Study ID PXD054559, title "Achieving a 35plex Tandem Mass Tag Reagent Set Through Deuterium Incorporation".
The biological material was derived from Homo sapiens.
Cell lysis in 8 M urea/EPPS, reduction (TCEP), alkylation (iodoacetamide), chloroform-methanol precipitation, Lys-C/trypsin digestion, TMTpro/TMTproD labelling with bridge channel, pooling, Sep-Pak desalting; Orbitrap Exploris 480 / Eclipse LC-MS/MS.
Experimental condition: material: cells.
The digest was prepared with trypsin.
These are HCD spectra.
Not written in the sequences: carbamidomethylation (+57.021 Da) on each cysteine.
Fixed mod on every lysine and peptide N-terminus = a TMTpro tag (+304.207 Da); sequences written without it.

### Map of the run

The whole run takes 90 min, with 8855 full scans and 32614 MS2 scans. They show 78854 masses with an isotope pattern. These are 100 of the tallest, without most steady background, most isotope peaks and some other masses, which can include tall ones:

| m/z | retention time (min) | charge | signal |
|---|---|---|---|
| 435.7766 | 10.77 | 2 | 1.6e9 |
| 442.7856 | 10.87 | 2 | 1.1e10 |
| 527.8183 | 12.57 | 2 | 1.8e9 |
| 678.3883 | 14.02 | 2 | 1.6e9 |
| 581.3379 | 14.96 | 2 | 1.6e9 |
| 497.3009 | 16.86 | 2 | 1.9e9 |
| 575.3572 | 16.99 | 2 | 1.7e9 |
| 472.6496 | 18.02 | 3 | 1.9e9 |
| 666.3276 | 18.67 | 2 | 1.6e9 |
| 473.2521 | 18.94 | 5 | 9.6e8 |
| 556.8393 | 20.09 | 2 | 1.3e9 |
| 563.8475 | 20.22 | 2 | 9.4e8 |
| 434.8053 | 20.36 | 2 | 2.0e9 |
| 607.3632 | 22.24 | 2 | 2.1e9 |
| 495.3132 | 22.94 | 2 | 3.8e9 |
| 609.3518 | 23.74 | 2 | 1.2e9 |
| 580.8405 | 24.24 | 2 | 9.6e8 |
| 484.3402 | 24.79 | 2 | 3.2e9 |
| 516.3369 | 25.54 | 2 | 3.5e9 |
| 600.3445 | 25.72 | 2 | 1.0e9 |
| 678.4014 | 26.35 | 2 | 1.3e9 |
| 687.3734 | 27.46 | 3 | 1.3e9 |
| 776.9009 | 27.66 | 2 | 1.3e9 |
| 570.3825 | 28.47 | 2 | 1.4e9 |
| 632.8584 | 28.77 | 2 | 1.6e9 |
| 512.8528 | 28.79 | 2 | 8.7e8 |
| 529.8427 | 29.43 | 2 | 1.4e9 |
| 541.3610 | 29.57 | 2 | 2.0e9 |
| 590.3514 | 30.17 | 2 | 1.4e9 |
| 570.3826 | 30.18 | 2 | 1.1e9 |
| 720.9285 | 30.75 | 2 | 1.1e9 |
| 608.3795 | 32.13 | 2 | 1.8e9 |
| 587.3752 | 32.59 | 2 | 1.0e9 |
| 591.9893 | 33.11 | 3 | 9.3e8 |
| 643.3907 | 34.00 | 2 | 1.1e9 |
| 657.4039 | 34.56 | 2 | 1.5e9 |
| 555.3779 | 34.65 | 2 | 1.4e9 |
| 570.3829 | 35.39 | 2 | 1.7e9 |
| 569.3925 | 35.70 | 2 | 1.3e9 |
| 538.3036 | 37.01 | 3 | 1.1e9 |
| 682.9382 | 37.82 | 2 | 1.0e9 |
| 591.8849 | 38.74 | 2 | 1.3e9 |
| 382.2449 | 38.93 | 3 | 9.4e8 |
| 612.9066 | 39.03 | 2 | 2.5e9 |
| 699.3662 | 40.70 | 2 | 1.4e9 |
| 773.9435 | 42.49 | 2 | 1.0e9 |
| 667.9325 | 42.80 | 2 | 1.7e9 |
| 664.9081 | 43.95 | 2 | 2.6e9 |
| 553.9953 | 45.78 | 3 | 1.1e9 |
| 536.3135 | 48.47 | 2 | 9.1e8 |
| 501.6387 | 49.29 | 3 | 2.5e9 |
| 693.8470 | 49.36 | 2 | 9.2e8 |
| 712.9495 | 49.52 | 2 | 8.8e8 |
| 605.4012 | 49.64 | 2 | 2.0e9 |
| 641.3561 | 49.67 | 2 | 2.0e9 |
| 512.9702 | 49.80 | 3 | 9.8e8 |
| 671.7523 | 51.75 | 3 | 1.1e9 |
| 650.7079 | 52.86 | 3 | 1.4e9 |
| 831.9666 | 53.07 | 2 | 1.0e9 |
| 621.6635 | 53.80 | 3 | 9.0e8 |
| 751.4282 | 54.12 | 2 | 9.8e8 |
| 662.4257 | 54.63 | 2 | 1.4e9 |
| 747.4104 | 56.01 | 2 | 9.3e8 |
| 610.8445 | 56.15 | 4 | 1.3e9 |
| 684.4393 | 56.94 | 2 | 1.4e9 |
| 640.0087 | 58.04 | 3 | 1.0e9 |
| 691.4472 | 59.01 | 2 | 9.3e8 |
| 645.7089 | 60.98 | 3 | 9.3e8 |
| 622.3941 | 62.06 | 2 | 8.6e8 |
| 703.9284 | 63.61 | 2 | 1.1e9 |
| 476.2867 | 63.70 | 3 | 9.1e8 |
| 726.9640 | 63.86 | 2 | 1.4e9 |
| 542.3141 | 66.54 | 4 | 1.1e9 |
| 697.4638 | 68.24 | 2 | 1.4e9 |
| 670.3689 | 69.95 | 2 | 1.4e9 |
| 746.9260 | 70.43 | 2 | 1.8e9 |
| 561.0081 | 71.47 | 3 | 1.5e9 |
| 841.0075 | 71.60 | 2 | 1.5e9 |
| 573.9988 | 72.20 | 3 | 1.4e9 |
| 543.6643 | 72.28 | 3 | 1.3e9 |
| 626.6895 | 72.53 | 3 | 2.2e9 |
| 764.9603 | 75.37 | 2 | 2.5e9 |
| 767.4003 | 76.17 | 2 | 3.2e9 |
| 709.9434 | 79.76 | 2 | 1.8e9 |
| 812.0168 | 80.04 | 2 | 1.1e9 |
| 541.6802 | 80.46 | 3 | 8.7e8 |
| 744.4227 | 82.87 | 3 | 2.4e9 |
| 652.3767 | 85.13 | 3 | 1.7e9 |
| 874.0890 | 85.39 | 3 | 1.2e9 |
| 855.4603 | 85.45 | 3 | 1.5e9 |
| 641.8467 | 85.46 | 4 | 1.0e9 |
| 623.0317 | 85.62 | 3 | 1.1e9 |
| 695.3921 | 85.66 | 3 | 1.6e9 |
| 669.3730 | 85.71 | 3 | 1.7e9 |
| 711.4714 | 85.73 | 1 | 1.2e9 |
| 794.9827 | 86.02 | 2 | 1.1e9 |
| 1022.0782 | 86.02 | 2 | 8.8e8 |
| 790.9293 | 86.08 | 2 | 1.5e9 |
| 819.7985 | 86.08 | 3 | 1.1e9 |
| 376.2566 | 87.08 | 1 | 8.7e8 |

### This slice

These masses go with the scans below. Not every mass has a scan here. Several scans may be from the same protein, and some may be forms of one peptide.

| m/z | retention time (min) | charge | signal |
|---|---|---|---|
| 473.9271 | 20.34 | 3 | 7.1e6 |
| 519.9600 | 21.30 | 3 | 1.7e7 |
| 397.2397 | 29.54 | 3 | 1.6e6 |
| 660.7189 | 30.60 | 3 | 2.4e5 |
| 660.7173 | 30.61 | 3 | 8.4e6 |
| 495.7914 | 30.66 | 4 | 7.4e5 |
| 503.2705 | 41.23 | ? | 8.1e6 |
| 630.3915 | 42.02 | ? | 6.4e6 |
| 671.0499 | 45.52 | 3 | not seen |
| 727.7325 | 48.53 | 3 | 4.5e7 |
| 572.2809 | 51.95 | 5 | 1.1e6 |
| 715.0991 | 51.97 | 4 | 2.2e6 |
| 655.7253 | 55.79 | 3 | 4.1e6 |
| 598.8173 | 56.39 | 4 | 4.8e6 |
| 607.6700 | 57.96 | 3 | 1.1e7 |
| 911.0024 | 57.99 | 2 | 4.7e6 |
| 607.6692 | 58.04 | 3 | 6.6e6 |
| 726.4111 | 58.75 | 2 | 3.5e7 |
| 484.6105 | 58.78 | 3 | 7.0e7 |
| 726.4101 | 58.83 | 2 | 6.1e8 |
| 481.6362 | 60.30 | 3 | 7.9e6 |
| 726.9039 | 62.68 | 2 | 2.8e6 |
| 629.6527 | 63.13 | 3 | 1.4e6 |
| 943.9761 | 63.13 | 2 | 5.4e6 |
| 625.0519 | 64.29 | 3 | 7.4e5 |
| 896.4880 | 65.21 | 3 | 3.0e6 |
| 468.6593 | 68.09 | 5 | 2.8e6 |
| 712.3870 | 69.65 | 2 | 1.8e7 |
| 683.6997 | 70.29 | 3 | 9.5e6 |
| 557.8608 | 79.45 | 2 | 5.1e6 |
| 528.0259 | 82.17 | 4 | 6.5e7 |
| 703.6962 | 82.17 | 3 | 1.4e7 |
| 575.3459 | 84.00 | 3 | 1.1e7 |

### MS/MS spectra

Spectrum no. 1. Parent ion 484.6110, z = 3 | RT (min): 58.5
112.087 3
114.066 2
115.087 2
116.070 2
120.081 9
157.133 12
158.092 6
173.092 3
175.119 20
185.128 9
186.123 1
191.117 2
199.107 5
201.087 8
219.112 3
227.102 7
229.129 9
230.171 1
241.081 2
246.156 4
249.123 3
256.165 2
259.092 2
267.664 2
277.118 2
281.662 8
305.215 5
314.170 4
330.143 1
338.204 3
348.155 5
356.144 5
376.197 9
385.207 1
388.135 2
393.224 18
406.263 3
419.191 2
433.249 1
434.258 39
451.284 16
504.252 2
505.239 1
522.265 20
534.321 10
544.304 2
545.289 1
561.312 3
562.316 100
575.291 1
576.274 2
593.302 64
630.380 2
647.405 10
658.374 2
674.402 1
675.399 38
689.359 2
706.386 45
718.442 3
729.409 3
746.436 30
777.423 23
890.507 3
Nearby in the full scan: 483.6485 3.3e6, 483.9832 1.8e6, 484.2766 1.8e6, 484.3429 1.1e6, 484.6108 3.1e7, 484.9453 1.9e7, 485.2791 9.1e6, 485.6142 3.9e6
Peptide: EQLAIAEFAR (99%)
From: T-complex protein 1 subunit alpha (TCP1, P17987)
Assigned peaks: {"immonium R-NH3": 112.087, "immonium F": 120.081, "int(LA-CO)": 157.133, "y1-NH3": 158.092, "int(AE-CO)": 173.092, "y1": 175.119, "int(LA)": 185.128, "int(FA-CO)": 191.117, "int(AE)": 201.087, "int(FA)": 219.112, "y2-NH3": 229.129, "y2": 246.156, "int(EF-CO)": 249.123, "int(AIA)": 256.165, "int(EF)": 277.118, "cleaved tag": 305.215, "int(IAE)": 314.170, "int(AEF-H2O)": 330.143, "int(AEF)": 348.155, "y3-NH3": 376.197, "int(AIAE)": 385.207, "y3": 393.224, "a1": 406.263, "int(AEFA)": 419.191, "b1": 434.258, "y4-H2O": 504.252, "y4-NH3": 505.239, "y4": 522.265, "a2": 534.321, "b2-H2O": 544.304, "b2-NH3": 545.289, "b2": 562.316, "y5-H2O": 575.291, "y5-NH3": 576.274, "y5": 593.302, "a3": 647.405, "b3-NH3": 658.374, "b3": 675.399, "y6-NH3": 689.359, "y6": 706.386, "a4": 718.442, "b4-NH3": 729.409, "b4": 746.436, "y7": 777.423, "y8": 890.507}

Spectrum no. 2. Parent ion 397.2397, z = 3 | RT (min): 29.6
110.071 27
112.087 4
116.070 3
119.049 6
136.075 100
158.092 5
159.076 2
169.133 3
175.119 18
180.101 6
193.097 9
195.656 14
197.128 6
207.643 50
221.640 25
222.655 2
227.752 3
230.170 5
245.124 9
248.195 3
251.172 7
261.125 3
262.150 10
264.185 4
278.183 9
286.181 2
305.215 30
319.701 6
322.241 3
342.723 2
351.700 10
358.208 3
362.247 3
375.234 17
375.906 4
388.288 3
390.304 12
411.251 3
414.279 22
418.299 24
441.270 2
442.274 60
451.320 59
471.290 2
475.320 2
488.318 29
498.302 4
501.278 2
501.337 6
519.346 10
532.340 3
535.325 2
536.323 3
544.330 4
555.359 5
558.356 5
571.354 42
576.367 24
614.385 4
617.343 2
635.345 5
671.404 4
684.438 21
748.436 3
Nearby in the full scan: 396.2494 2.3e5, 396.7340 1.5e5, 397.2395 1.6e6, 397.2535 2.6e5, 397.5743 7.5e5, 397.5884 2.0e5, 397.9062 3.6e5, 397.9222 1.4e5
Peptide: HLM[+15.9949]LLSR (99%)
From: Replication factor C subunit 1 (RFC1, P35251)
Assigned peaks: {"immonium H": 110.071, "immonium R-NH3": 112.087, "y1-NH3": 158.092, "y1": 175.119, "b1^2+": 221.640, "y2-NH3": 245.124, "y2": 262.150, "b2^2+": 278.183, "cleaved tag": 305.215, "b3^2+": 351.700, "y3-NH3": 358.208, "y3": 375.234, "p-CH4SO^3+": 375.906, "a1": 414.279, "b1": 442.274, "y4-NH3": 471.290, "y4": 488.318, "b2": 555.359, "y5-CH4SO": 571.354, "y5-H2O": 617.343, "y5": 635.345, "y6-CH4SO": 684.438, "y6": 748.436}

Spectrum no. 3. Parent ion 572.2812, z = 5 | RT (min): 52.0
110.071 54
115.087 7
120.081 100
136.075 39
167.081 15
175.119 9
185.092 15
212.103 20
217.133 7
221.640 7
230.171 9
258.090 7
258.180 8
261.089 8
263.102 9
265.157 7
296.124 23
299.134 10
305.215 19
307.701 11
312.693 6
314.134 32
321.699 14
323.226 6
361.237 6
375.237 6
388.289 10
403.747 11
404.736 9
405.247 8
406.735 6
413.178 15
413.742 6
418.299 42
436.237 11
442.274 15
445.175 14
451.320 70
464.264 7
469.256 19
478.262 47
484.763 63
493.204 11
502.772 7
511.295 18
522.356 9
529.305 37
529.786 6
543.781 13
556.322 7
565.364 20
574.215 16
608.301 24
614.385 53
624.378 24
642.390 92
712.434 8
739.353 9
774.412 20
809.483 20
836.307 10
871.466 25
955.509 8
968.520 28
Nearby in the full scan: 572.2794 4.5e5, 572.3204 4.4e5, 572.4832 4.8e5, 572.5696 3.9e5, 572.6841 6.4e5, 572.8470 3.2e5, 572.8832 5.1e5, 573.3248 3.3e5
Peptide: HSIPSEMEFDPNSNPPCYK (99%)
From: DNA-directed RNA polymerase II subunit RPB7 (POLR2G, P62487)
Assigned peaks: {"immonium H": 110.071, "immonium F": 120.081, "immonium Y": 136.075, "int(PS-H2O)": 167.081, "int(PS)": 185.092, "int(PN)": 212.103, "b1^2+": 221.640, "int(PC)": 258.090, "int(EM)": 261.089, "int(FD)": 263.102, "b2^2+": 265.157, "int(PSE-H2O)": 296.124, "int(PNS)": 299.134, "cleaved tag": 305.215, "b3-H2O^2+": 312.693, "int(PSE)": 314.134, "b3^2+": 321.699, "b5-H2O^2+": 404.736, "int(PNSN)": 413.178, "b5^2+": 413.742, "y4^2+": 436.237, "b1": 442.274, "int(PSEM)": 445.175, "y1": 451.320, "b6-H2O^2+": 469.256, "b6^2+": 478.262, "y5^2+": 484.763, "b2-H2O": 511.295, "b2": 529.305, "b7^2+": 543.781, "int(PSEME)": 574.215, "b8^2+": 608.301, "y2": 614.385, "b3-H2O": 624.378, "b3": 642.390, "b10^2+": 739.353, "y3": 774.412, "y4": 871.466, "b6": 955.509, "y5": 968.520}

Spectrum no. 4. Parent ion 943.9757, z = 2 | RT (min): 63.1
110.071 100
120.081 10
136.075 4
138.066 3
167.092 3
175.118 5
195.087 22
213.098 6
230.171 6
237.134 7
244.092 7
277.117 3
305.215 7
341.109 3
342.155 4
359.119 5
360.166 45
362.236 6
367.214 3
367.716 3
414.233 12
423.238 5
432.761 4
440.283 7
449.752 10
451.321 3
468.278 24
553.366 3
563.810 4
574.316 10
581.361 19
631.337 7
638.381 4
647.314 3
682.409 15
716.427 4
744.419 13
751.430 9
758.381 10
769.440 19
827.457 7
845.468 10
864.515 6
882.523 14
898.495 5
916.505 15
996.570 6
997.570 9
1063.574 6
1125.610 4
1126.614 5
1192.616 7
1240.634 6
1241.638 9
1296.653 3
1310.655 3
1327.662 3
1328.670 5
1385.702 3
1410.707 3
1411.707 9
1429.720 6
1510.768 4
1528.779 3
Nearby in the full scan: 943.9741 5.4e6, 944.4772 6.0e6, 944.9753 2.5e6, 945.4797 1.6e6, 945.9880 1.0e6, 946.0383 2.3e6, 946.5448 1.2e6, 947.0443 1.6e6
Peptide: YITSLNEDSTVHGF (99%)
From: C-1-tetrahydrofolate synthase, cytoplasmic (MTHFD1, P11586)
Assigned peaks: {"immonium H": 110.071, "immonium F": 120.081, "immonium Y": 136.075, "int(HG-CO)": 167.092, "int(HG)": 195.087, "int(VH)": 237.134, "int(NE)": 244.092, "cleaved tag": 305.215, "int(NED-H2O)": 341.109, "y3-H2O": 342.155, "int(NED)": 359.119, "y3": 360.166, "a1": 440.283, "b1": 468.278, "a2": 553.366, "b2": 581.361, "y6": 647.314, "b3": 682.409, "b4-H2O": 751.430, "b4": 769.440, "b5-H2O": 864.515, "b5": 882.523, "b6": 996.570, "b7": 1125.610, "b7 iso1": 1126.614, "b8": 1240.634, "b9": 1327.662, "b9 iso1": 1328.670, "b10-H2O": 1410.707, "b11-NH3": 1510.768}

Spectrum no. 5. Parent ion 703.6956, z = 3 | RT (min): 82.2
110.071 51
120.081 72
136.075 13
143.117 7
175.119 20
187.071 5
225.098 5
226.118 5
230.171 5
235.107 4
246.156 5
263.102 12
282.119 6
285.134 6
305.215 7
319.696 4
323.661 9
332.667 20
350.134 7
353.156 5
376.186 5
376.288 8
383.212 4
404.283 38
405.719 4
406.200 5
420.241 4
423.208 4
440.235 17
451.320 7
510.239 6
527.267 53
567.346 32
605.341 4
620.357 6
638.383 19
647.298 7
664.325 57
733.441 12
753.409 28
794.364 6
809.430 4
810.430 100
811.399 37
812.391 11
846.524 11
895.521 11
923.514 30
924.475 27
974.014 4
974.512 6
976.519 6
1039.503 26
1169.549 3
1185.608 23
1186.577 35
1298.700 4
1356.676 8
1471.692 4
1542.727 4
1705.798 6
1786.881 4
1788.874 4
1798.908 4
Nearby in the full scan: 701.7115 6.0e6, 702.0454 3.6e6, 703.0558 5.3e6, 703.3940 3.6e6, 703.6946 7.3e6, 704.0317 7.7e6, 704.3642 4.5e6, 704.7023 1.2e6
Peptide: VYADGIFDLFHSGHAR (90%)
From: Choline-phosphate cytidylyltransferase A (PCYT1A, P49585) (or a close relative)
Assigned peaks: {"immonium H": 110.071, "immonium F": 120.081, "immonium Y": 136.075, "y1": 175.119, "int(AD)": 187.071, "int(HS)": 225.098, "int(YA)": 235.107, "y2": 246.156, "int(FD)": 263.102, "int(HSG)": 282.119, "int(FH)": 285.134, "cleaved tag": 305.215, "y6-H2O^2+": 323.661, "y6^2+": 332.667, "int(YAD)": 350.134, "int(SGHA)": 353.156, "int(IFD)": 376.186, "a1": 376.288, "y3": 383.212, "b1": 404.283, "y7^2+": 406.200, "y4-NH3": 423.208, "y4": 440.235, "y5-NH3": 510.239, "y5": 527.267, "b2": 567.346, "b3": 638.383, "y6-NH3": 647.298, "y6": 664.325, "b4": 753.409, "y7-NH3": 794.364, "b5": 810.430, "y7": 811.399, "a6": 895.521, "b6": 923.514, "y8": 924.475, "y9": 1039.503, "y10-NH3": 1169.549, "b8": 1185.608, "y10": 1186.577, "b9": 1298.700, "y12": 1356.676, "y13": 1471.692, "y14": 1542.727, "y15": 1705.798}

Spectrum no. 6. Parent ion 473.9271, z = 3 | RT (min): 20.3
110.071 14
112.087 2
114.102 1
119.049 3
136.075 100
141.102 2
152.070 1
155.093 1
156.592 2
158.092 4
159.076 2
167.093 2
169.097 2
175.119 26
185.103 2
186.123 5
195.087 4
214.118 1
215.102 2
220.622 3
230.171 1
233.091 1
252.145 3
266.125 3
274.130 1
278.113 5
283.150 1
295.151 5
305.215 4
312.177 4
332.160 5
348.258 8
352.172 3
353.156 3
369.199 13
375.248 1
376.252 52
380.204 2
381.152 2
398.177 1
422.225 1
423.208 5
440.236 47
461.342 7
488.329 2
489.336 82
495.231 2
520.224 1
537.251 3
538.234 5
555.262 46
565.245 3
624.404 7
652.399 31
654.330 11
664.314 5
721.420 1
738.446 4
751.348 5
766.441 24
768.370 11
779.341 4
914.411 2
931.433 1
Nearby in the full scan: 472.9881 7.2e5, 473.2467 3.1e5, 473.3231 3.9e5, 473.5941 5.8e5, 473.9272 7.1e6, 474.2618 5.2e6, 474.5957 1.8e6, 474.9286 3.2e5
Peptide: ALYNVDAGHR (99%)
From: Prohibitin 1 (PHB1, P35232)
Assigned peaks: {"immonium H": 110.071, "immonium R-NH3": 112.087, "immonium Y": 136.075, "y2^2+": 156.592, "y1-NH3": 158.092, "int(GH-CO)": 167.093, "y1": 175.119, "y3^2+": 185.103, "int(NV-CO)": 186.123, "int(GH)": 195.087, "int(NV)": 214.118, "int(VD)": 215.102, "y4^2+": 220.622, "int(AGH)": 266.125, "int(YN)": 278.113, "y2-NH3": 295.151, "cleaved tag": 305.215, "y2": 312.177, "a1": 348.258, "y3-NH3": 352.172, "y3": 369.199, "b1": 376.252, "int(DAGH)": 381.152, "y4-H2O": 422.225, "y4-NH3": 423.208, "y4": 440.236, "a2": 461.342, "b2": 489.336, "y5-H2O": 537.251, "y5-NH3": 538.234, "y5": 555.262, "a3": 624.404, "b3": 652.399, "y6": 654.330, "a4": 738.446, "y7-NH3": 751.348, "b4": 766.441, "y7": 768.370, "y8-NH3": 914.411, "y8": 931.433}

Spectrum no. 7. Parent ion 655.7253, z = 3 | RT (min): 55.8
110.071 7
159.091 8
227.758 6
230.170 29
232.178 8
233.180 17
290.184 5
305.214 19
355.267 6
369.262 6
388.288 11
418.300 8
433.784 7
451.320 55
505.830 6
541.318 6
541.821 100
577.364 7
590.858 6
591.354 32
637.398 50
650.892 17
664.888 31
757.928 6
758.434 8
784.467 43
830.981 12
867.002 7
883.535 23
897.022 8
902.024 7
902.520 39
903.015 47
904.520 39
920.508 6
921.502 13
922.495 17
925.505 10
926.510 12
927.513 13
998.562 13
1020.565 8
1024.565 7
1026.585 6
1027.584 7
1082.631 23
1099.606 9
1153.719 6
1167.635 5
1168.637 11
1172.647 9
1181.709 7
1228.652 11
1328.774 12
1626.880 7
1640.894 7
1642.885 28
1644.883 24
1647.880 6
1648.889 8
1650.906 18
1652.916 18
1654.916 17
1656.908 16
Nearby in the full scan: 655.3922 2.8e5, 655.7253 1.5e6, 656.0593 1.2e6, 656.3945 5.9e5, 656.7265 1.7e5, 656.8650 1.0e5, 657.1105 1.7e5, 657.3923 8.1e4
Peptide: KETDVFWK (99%)
From: Replication factor C subunit 1 (RFC1, P35251)
Assigned peaks: {"immonium W": 159.091, "cleaved tag": 305.214, "b1^2+": 369.262, "b2^2+": 433.784, "y1": 451.320, "b4^2+": 541.821, "b5^2+": 591.354, "y2": 637.398, "b6^2+": 664.888, "b7^2+": 757.928, "b7^2+ iso1": 758.434, "y3": 784.467, "y4": 883.535, "y5": 998.562, "b4": 1082.631, "y6": 1099.606, "b5": 1181.709, "y7": 1228.652, "b6": 1328.774}

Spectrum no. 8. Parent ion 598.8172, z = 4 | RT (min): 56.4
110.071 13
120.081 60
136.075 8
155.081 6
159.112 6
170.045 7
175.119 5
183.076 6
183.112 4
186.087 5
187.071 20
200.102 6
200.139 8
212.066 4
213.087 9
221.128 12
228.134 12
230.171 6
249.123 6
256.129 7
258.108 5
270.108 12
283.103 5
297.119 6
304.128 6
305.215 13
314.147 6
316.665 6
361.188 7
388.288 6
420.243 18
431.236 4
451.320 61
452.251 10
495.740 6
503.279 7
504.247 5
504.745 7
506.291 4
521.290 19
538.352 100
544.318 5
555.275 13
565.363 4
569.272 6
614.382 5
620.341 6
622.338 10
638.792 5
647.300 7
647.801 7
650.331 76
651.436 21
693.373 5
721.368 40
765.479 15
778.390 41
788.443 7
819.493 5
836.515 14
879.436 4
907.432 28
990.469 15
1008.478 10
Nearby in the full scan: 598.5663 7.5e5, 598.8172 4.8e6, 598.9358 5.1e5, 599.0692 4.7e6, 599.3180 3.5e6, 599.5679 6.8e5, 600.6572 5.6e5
Peptide: DTEAGETFSSVQANLSK (99%)
From: Replication factor C subunit 1 (RFC1, P35251)
Assigned peaks: {"immonium F": 120.081, "int(AN)": 186.087, "int(GE)": 187.071, "int(QA)": 200.102, "int(VQ-CO)": 200.139, "int(TF-CO)": 221.128, "int(VQ)": 228.134, "int(TF)": 249.123, "int(EAG)": 258.108, "cleaved tag": 305.215, "int(QAN)": 314.147, "b1": 420.243, "y1": 451.320, "b2-H2O": 503.279, "b2": 521.290, "y2": 538.352, "a3": 622.338, "b3": 650.331, "y3": 651.436, "a4": 693.373, "b4": 721.368, "y4": 765.479, "b5": 778.390, "y5-NH3": 819.493, "y5": 836.515, "a6": 879.436, "b6": 907.432, "b7-H2O": 990.469, "b7": 1008.478}

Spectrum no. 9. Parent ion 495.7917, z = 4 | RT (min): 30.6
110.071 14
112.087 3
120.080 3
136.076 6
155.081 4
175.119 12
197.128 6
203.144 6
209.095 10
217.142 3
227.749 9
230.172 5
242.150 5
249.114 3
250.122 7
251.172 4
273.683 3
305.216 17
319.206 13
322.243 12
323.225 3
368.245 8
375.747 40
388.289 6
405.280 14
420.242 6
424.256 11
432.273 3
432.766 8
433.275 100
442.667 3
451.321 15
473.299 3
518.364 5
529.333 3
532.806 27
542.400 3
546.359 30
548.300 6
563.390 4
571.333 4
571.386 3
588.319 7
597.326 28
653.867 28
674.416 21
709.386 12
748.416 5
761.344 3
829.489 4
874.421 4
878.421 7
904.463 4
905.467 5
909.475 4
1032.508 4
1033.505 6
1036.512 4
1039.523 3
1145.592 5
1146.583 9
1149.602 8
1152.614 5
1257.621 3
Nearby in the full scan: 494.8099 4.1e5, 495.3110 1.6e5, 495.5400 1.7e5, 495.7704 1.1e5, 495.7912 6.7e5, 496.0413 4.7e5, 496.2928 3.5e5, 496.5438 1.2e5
Peptide: QLQLEAEEQRK (99%)
From: Leucine-rich repeat-containing protein 47 (LRRC47, Q8N1G4)
Assigned peaks: {"immonium R-NH3": 112.087, "y2^3+": 203.144, "int(LQ)": 242.150, "cleaved tag": 305.216, "y3^2+": 368.245, "a1": 405.280, "y4-NH3^2+": 424.256, "y4^2+": 432.766, "b1": 433.275, "y1": 451.321, "a2": 518.364, "b2-NH3": 529.333, "y6^2+": 532.806, "b2": 546.359, "y7-H2O^2+": 588.319, "y7^2+": 597.326, "y8^2+": 653.867, "b3": 674.416, "y9-NH3^2+": 709.386}

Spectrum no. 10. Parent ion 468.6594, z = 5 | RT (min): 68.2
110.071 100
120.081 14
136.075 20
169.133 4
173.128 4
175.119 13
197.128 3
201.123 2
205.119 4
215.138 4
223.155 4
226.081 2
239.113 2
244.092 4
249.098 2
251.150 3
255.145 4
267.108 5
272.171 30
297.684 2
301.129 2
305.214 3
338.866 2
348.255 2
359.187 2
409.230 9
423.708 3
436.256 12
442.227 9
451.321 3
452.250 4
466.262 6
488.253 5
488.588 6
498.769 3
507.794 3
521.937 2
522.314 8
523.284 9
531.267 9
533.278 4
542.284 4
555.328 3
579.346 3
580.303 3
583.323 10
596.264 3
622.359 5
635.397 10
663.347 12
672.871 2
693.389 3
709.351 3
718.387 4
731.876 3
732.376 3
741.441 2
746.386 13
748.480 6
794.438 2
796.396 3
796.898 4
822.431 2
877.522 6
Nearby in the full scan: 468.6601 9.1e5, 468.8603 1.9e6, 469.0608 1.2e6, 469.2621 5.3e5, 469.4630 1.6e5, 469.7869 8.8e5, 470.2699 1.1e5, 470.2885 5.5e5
Peptide: MFYHISLEHEILLHPR (99%)
From: DNA-directed RNA polymerase II subunit RPB7 (POLR2G, P62487)
Assigned peaks: {"immonium H": 110.071, "immonium F": 120.081, "immonium Y": 136.075, "int(IS-CO)": 173.128, "y1": 175.119, "int(IS)": 201.123, "y3^2+": 205.119, "int(HI-CO)": 223.155, "int(EH-CO)": 239.113, "int(EH-H2O)": 249.098, "int(HI)": 251.150, "y2-NH3": 255.145, "int(EH)": 267.108, "y2": 272.171, "int(YH)": 301.129, "cleaved tag": 305.214, "y8^3+": 338.866, "y3": 409.230, "b1": 436.256, "b4^2+": 442.227, "b9^3+": 488.253, "b9^3+ iso1": 488.588, "b5^2+": 498.769, "y8^2+": 507.794, "y4": 522.314, "b10^3+": 531.267, "b6-H2O^2+": 533.278, "b6^2+": 542.284, "a2": 555.328, "b2": 583.323, "y5": 635.397, "b8^2+": 663.347, "a3": 718.387, "b9^2+": 731.876, "b9^2+ iso1": 732.376, "b3": 746.386, "y6": 748.480, "b10^2+": 796.396, "b10^2+ iso1": 796.898, "y7": 877.522}

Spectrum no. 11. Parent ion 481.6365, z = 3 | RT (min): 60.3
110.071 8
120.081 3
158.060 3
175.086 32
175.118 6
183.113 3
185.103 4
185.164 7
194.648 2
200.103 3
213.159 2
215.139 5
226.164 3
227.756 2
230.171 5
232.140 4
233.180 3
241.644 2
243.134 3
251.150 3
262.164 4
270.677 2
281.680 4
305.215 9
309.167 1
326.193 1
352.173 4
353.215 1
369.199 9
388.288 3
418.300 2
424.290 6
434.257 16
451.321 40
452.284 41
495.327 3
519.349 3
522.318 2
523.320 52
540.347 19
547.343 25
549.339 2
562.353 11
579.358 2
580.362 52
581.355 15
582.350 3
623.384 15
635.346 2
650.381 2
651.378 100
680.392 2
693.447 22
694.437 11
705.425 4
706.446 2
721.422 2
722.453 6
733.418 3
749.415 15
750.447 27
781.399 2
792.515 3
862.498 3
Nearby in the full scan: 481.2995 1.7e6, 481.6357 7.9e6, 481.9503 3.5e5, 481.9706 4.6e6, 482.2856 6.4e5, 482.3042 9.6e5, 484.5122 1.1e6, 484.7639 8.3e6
Peptide: FAQVLEK (90%)
From: Long-chain fatty acid transport protein 4 (SLC27A4, Q6P1M0)
Assigned peaks: {"immonium F": 120.081, "int(VL-CO)": 185.164, "int(AQ)": 200.103, "int(VL)": 213.159, "int(LE-CO)": 215.139, "y1^2+": 226.164, "int(LE)": 243.134, "y2-H2O^2+": 281.680, "cleaved tag": 305.215, "a1": 424.290, "y1": 451.321, "b1": 452.284, "a2": 495.327, "b2": 523.320, "y2-H2O": 562.353, "y2": 580.362, "a3": 623.384, "b3": 651.378, "y3": 693.447, "a4": 722.453, "b4-NH3": 733.418, "b4": 750.447, "y4": 792.515}

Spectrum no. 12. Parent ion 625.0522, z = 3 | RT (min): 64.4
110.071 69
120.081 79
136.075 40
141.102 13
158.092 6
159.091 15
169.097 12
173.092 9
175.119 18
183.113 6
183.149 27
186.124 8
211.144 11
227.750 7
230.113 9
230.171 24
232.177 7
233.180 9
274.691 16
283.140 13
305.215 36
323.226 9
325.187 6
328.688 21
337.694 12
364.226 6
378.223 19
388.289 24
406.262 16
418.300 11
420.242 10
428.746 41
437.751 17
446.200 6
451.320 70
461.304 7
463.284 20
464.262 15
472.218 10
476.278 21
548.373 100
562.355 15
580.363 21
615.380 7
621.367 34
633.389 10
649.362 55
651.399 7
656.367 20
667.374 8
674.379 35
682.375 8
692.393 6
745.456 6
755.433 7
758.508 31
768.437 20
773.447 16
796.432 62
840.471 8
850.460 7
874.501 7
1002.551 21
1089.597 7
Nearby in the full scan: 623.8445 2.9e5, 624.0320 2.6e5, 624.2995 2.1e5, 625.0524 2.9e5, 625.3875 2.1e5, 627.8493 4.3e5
Peptide: GGGPTVTAGLPLPK (99%)
From: C-1-tetrahydrofolate synthase, cytoplasmic (MTHFD1, P11586)
Assigned peaks: {"int(TAG)": 230.113, "y2^2+": 274.691, "cleaved tag": 305.215, "y1": 451.320, "b3": 476.278, "y2": 548.373, "b5-H2O": 656.367, "b5": 674.379, "a6": 745.456, "b6-H2O": 755.433, "y4": 758.508, "b6": 773.447, "b7": 874.501, "b9": 1002.551}

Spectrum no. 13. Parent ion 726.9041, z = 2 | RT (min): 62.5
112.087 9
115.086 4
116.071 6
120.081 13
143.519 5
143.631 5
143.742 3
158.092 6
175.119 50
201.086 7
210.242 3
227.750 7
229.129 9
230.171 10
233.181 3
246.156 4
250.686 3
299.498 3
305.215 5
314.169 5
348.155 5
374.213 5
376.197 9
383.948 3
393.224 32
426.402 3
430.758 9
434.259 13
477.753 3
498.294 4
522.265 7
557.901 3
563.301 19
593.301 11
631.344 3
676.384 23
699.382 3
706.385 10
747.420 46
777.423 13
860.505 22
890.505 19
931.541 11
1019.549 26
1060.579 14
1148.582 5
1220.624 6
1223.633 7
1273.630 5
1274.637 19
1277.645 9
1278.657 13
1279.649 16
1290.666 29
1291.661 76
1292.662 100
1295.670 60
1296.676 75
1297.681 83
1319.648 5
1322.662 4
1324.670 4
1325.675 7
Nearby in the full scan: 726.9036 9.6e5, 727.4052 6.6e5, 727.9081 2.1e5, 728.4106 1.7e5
Compared with scan 1, this peptide measures about 0.98 Da heavier. The peaks in common include that scan's y1, y2, y3, y4, y5, y6, y7 and y8. Moved by the same mass: scan 1's b2 to 563.301, b3 to 676.384, b4 to 747.420.
Peptide: EQ[+0.9840]LAIAEFAR (99%)
From: T-complex protein 1 subunit alpha (TCP1, P17987)
Assigned peaks: {"immonium R-NH3": 112.087, "immonium F": 120.081, "y1-NH3": 158.092, "y1": 175.119, "y2-NH3": 229.129, "y2": 246.156, "cleaved tag": 305.215, "int(Q[+0.9840]LA)": 314.169, "int(AEF)": 348.155, "y3-NH3": 376.197, "y3": 393.224, "b1": 434.259, "y4": 522.265, "b2": 563.301, "y5": 593.301, "b3": 676.384, "y6": 706.385, "b4": 747.420, "y7": 777.423, "b5": 860.505, "y8": 890.505, "b6": 931.541, "y9": 1019.549, "b7": 1060.579}

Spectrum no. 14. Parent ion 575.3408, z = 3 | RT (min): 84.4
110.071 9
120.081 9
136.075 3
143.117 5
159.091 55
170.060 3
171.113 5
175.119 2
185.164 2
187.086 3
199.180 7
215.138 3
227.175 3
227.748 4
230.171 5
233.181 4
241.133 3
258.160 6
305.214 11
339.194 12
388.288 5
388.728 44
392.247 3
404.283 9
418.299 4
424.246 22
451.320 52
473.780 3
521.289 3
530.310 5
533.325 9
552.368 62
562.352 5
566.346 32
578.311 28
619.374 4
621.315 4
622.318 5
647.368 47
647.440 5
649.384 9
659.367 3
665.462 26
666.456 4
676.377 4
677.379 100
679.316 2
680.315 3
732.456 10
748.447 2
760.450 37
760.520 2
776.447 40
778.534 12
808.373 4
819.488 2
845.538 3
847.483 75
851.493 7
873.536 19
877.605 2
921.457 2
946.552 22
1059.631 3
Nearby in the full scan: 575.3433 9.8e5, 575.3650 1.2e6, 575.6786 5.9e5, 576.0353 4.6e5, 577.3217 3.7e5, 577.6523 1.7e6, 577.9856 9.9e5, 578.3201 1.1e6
Peptide: VENLLWVDK (90%)
From: Replication factor C subunit 1 (RFC1, P35251)
Assigned peaks: {"immonium W": 159.091, "cleaved tag": 305.214, "b1": 404.283, "y1": 451.320, "b2": 533.325, "y2": 566.346, "a3": 619.374, "b3": 647.368, "a4": 732.456, "b4": 760.450, "a5": 845.538, "y4": 851.493, "b5": 873.536}

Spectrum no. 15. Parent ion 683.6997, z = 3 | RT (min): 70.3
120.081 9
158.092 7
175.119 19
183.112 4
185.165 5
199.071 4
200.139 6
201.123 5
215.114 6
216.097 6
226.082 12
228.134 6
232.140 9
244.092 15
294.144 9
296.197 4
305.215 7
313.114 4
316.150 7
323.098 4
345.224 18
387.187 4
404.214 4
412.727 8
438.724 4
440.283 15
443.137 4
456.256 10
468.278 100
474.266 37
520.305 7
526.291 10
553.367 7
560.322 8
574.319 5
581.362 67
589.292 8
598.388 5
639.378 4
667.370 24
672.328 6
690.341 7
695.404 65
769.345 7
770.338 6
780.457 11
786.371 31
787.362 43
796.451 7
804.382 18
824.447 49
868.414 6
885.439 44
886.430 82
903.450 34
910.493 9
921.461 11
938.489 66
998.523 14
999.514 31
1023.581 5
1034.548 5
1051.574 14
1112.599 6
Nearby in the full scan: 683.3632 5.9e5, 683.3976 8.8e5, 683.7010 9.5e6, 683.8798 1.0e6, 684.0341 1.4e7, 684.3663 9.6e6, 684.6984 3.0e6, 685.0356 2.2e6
Peptide: unidentified

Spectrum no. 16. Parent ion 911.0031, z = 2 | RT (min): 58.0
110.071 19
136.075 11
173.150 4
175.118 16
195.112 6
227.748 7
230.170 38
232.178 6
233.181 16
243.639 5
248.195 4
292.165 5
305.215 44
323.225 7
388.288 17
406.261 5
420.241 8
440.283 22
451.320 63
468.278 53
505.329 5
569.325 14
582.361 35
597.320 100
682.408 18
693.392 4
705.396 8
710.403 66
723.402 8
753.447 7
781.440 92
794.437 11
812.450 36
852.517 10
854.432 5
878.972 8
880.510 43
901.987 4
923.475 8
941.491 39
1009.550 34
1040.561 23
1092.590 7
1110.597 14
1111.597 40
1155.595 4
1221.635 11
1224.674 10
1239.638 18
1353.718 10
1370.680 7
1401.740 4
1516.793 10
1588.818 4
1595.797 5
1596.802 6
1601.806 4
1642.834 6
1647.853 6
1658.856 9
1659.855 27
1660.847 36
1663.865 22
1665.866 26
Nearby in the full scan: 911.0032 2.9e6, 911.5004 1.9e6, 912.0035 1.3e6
Peptide: YEIAVETEMK (99%)
From: Replication factor C subunit 1 (RFC1, P35251)
Assigned peaks: {"immonium Y": 136.075, "cleaved tag": 305.215, "a1": 440.283, "y1": 451.320, "b1": 468.278, "a2": 569.325, "y2": 582.361, "b2": 597.320, "a3": 682.408, "y3-H2O": 693.392, "b3": 710.403, "a4": 753.447, "b4": 781.440, "y4-H2O": 794.437, "y4": 812.450, "a5": 852.517, "b5": 880.510, "p-H2O^2+": 901.987, "y5-H2O": 923.475, "y5": 941.491, "b6": 1009.550, "y6": 1040.561, "b7-H2O": 1092.590, "b7": 1110.597, "y7": 1111.597, "b8-H2O": 1221.635, "y8": 1224.674, "b8": 1239.638, "y9": 1353.718, "b9": 1370.680}

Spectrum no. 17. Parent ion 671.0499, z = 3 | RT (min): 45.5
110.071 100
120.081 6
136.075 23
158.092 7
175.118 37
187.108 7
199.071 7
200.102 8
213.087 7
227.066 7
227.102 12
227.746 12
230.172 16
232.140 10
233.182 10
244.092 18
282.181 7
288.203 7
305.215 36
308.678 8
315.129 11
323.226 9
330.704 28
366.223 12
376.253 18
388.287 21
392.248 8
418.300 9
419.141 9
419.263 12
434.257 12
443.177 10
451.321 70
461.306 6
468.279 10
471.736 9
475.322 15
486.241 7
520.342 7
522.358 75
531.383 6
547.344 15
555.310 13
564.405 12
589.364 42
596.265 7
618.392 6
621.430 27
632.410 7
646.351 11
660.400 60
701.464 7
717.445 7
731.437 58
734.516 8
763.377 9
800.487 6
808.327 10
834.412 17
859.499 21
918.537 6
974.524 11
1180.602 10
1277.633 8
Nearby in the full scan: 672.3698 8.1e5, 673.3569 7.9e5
Peptide: AVNAAQDSTDLVAK (99%)
From: T-complex protein 1 subunit alpha (TCP1, P17987)
Assigned peaks: {"cleaved tag": 305.215, "int(AQD)": 315.129, "b1": 376.253, "int(DSTD)": 419.141, "y1": 451.321, "b2": 475.322, "y2": 522.358, "b3": 589.364, "y3": 621.430, "a4": 632.410, "b4": 660.400, "b5": 731.437, "y4": 734.516, "b6": 859.499, "b7": 974.524, "b10": 1277.633}

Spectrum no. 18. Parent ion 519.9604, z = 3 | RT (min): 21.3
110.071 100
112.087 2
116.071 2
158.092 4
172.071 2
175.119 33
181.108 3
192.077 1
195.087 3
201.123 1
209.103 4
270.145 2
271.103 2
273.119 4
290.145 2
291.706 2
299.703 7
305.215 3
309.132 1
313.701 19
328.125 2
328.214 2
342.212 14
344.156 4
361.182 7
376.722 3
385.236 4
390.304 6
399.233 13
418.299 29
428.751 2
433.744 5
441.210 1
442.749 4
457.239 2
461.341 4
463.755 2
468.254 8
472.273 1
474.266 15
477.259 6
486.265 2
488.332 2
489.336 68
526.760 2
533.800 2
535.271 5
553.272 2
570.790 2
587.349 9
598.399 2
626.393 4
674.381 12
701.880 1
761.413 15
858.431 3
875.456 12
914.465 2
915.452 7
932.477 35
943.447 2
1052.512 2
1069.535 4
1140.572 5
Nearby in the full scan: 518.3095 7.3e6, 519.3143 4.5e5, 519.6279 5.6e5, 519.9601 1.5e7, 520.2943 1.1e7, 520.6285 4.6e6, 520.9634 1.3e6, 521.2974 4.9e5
Peptide: IAHGNSSIIADR (99%)
From: C-1-tetrahydrofolate synthase, cytoplasmic (MTHFD1, P11586)
Assigned peaks: {"immonium H": 110.071, "immonium R-NH3": 112.087, "y1-NH3": 158.092, "int(GN)": 172.071, "y1": 175.119, "int(AH-CO)": 181.108, "int(HG)": 195.087, "int(SI)": 201.123, "int(AH)": 209.103, "y2-NH3": 273.119, "y2": 290.145, "cleaved tag": 305.215, "int(HGN)": 309.132, "b3^2+": 313.701, "b4^2+": 342.212, "y3-NH3": 344.156, "y3": 361.182, "a1": 390.304, "b5^2+": 399.233, "b1": 418.299, "b6-H2O^2+": 433.744, "b6^2+": 442.749, "y4-NH3": 457.239, "a2": 461.341, "y4": 474.266, "b7-H2O^2+": 477.259, "b7^2+": 486.265, "b2": 489.336, "y10-NH3^2+": 526.760, "b8-H2O^2+": 533.800, "y10^2+": 535.271, "y11^2+": 570.790, "y5": 587.349, "a3": 598.399, "b3": 626.393, "y6": 674.381, "y7": 761.413, "y8-NH3": 858.431, "y8": 875.456, "y9-H2O": 914.465, "y9-NH3": 915.452, "y9": 932.477, "y10-NH3": 1052.512, "y10": 1069.535, "y11": 1140.572}

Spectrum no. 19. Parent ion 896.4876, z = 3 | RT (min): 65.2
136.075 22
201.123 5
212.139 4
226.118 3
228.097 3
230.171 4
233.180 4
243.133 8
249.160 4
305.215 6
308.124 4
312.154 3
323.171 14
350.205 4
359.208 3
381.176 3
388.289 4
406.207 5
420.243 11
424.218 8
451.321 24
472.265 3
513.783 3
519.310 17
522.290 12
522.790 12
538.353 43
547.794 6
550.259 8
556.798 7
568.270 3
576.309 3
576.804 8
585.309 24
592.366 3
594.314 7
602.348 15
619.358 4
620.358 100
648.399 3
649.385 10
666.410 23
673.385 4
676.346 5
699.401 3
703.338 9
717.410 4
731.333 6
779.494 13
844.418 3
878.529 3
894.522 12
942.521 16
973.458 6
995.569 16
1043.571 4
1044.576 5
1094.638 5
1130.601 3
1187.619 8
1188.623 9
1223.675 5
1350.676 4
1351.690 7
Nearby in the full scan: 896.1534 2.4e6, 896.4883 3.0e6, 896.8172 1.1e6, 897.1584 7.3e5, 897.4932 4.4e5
Peptide: DVTPPQTSGYIEVTDLQSK with an M+1 precursor (99%)
From: von Willebrand factor A domain-containing protein 8 (VWA8, A3KMH1)
Assigned peaks: {"immonium Y": 136.075, "int(VT)": 201.123, "int(PQ)": 226.118, "int(IE)": 243.133, "cleaved tag": 305.215, "int(SGY)": 308.124, "int(PPQ)": 323.171, "b1": 420.243, "int(TPPQ)": 424.218, "y1": 451.321, "b2": 519.310, "y2": 538.353, "int(PPQTSG)": 568.270, "a3": 592.366, "b3-H2O": 602.348, "b3": 620.358, "y3-H2O": 648.399, "y3-NH3": 649.385, "y3": 666.410, "b4-H2O": 699.401, "b4": 717.410, "y4": 779.494, "y5": 894.522, "b6": 942.521, "y6": 995.569, "b7": 1043.571, "b7 iso1": 1044.576, "y7": 1094.638, "b8": 1130.601, "b9": 1187.619, "b9 iso1": 1188.623, "y8": 1223.675, "b10": 1350.676, "b10 iso1": 1351.690}

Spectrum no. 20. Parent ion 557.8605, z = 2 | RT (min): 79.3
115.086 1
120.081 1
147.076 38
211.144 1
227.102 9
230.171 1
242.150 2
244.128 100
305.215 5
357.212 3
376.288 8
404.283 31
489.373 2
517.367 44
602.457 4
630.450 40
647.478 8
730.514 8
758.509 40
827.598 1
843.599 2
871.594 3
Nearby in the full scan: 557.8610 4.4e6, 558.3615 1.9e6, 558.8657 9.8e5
Peptide: VLLQLPQ (99%)
From: Prohibitin 1 (PHB1, P35232)
Assigned peaks: {"y1": 147.076, "int(LP)": 211.144, "y2-NH3": 227.102, "int(LQ)": 242.150, "y2": 244.128, "cleaved tag": 305.215, "y3": 357.212, "a1": 376.288, "b1": 404.283, "a2": 489.373, "b2": 517.367, "a3": 602.457, "b3": 630.450, "a4": 730.514, "b4": 758.509, "a5": 843.599, "b5": 871.594}

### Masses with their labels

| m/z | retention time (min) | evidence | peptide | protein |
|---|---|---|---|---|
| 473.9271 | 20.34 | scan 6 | ALYNVDAGHR | PHB1 |
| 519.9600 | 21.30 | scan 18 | IAHGNSSIIADR | MTHFD1 |
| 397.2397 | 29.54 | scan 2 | HLM[+15.9949]LLSR | RFC1 |
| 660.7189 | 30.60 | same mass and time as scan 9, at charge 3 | QLQLEAEEQRK | LRRC47 |
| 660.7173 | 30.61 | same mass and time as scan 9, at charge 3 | QLQLEAEEQRK | LRRC47 |
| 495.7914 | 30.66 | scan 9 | QLQLEAEEQRK | LRRC47 |
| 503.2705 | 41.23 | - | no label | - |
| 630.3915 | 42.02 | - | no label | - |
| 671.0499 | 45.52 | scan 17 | AVNAAQDSTDLVAK | TCP1 |
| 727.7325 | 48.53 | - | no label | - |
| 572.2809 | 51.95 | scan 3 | HSIPSEMEFDPNSNPPCYK | POLR2G |
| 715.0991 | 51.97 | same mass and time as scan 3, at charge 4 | HSIPSEMEFDPNSNPPCYK | POLR2G |
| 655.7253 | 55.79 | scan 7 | KETDVFWK | RFC1 |
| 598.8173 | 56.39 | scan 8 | DTEAGETFSSVQANLSK | RFC1 |
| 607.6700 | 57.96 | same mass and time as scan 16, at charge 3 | YEIAVETEMK | RFC1 |
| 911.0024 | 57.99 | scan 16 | YEIAVETEMK | RFC1 |
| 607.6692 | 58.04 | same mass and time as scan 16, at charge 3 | YEIAVETEMK | RFC1 |
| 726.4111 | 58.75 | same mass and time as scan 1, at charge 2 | EQLAIAEFAR | TCP1 |
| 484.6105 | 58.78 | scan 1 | EQLAIAEFAR | TCP1 |
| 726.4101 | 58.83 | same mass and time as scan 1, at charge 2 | EQLAIAEFAR | TCP1 |
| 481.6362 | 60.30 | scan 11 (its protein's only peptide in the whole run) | FAQVLEK | SLC27A4 (rests on one peptide) |
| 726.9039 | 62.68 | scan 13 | EQ[+0.9840]LAIAEFAR | TCP1 |
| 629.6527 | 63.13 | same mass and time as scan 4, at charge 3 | YITSLNEDSTVHGF | MTHFD1 |
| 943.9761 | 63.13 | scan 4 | YITSLNEDSTVHGF | MTHFD1 |
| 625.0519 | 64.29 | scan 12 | GGGPTVTAGLPLPK | MTHFD1 |
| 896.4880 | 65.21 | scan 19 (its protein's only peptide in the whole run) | DVTPPQTSGYIEVTDLQSK with an M+1 precursor | VWA8 (rests on one peptide) |
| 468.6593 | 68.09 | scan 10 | MFYHISLEHEILLHPR | POLR2G |
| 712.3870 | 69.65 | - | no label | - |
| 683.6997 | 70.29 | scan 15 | no label | - |
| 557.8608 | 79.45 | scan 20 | VLLQLPQ | PHB1 |
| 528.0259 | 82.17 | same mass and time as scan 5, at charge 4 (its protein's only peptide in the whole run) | VYADGIFDLFHSGHAR | PCYT1A (or a close relative) (rests on one peptide) |
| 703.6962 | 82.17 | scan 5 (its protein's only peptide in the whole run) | VYADGIFDLFHSGHAR | PCYT1A (or a close relative) (rests on one peptide) |
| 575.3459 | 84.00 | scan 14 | VENLLWVDK | RFC1 |

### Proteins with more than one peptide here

- Scans 1, 13 and 17: 2 peptides of T-complex protein 1 subunit alpha (TCP1, P17987). These scans cover residues 434-443 and 453-466 of its 556 residues.
- Scans 2, 7, 8, 14 and 16: 5 peptides of Replication factor C subunit 1 (RFC1, P35251). These scans cover residues 244-260, 489-498, 544-551, 581-589 and 904-910 of its 1148 residues.
- Scans 3 and 10: 2 peptides of DNA-directed RNA polymerase II subunit RPB7 (POLR2G, P62487). These scans cover residues 1-16 and 111-129 of its 172 residues.
- Scans 4, 12 and 18: 3 peptides of C-1-tetrahydrofolate synthase, cytoplasmic (MTHFD1, P11586). These scans cover residues 84-97, 642-653 and 708-721 of its 935 residues.
- Scans 6 and 20: 2 peptides of Prohibitin 1 (PHB1, P35232). These scans cover residues 26-35 and 266-272 of its 272 residues.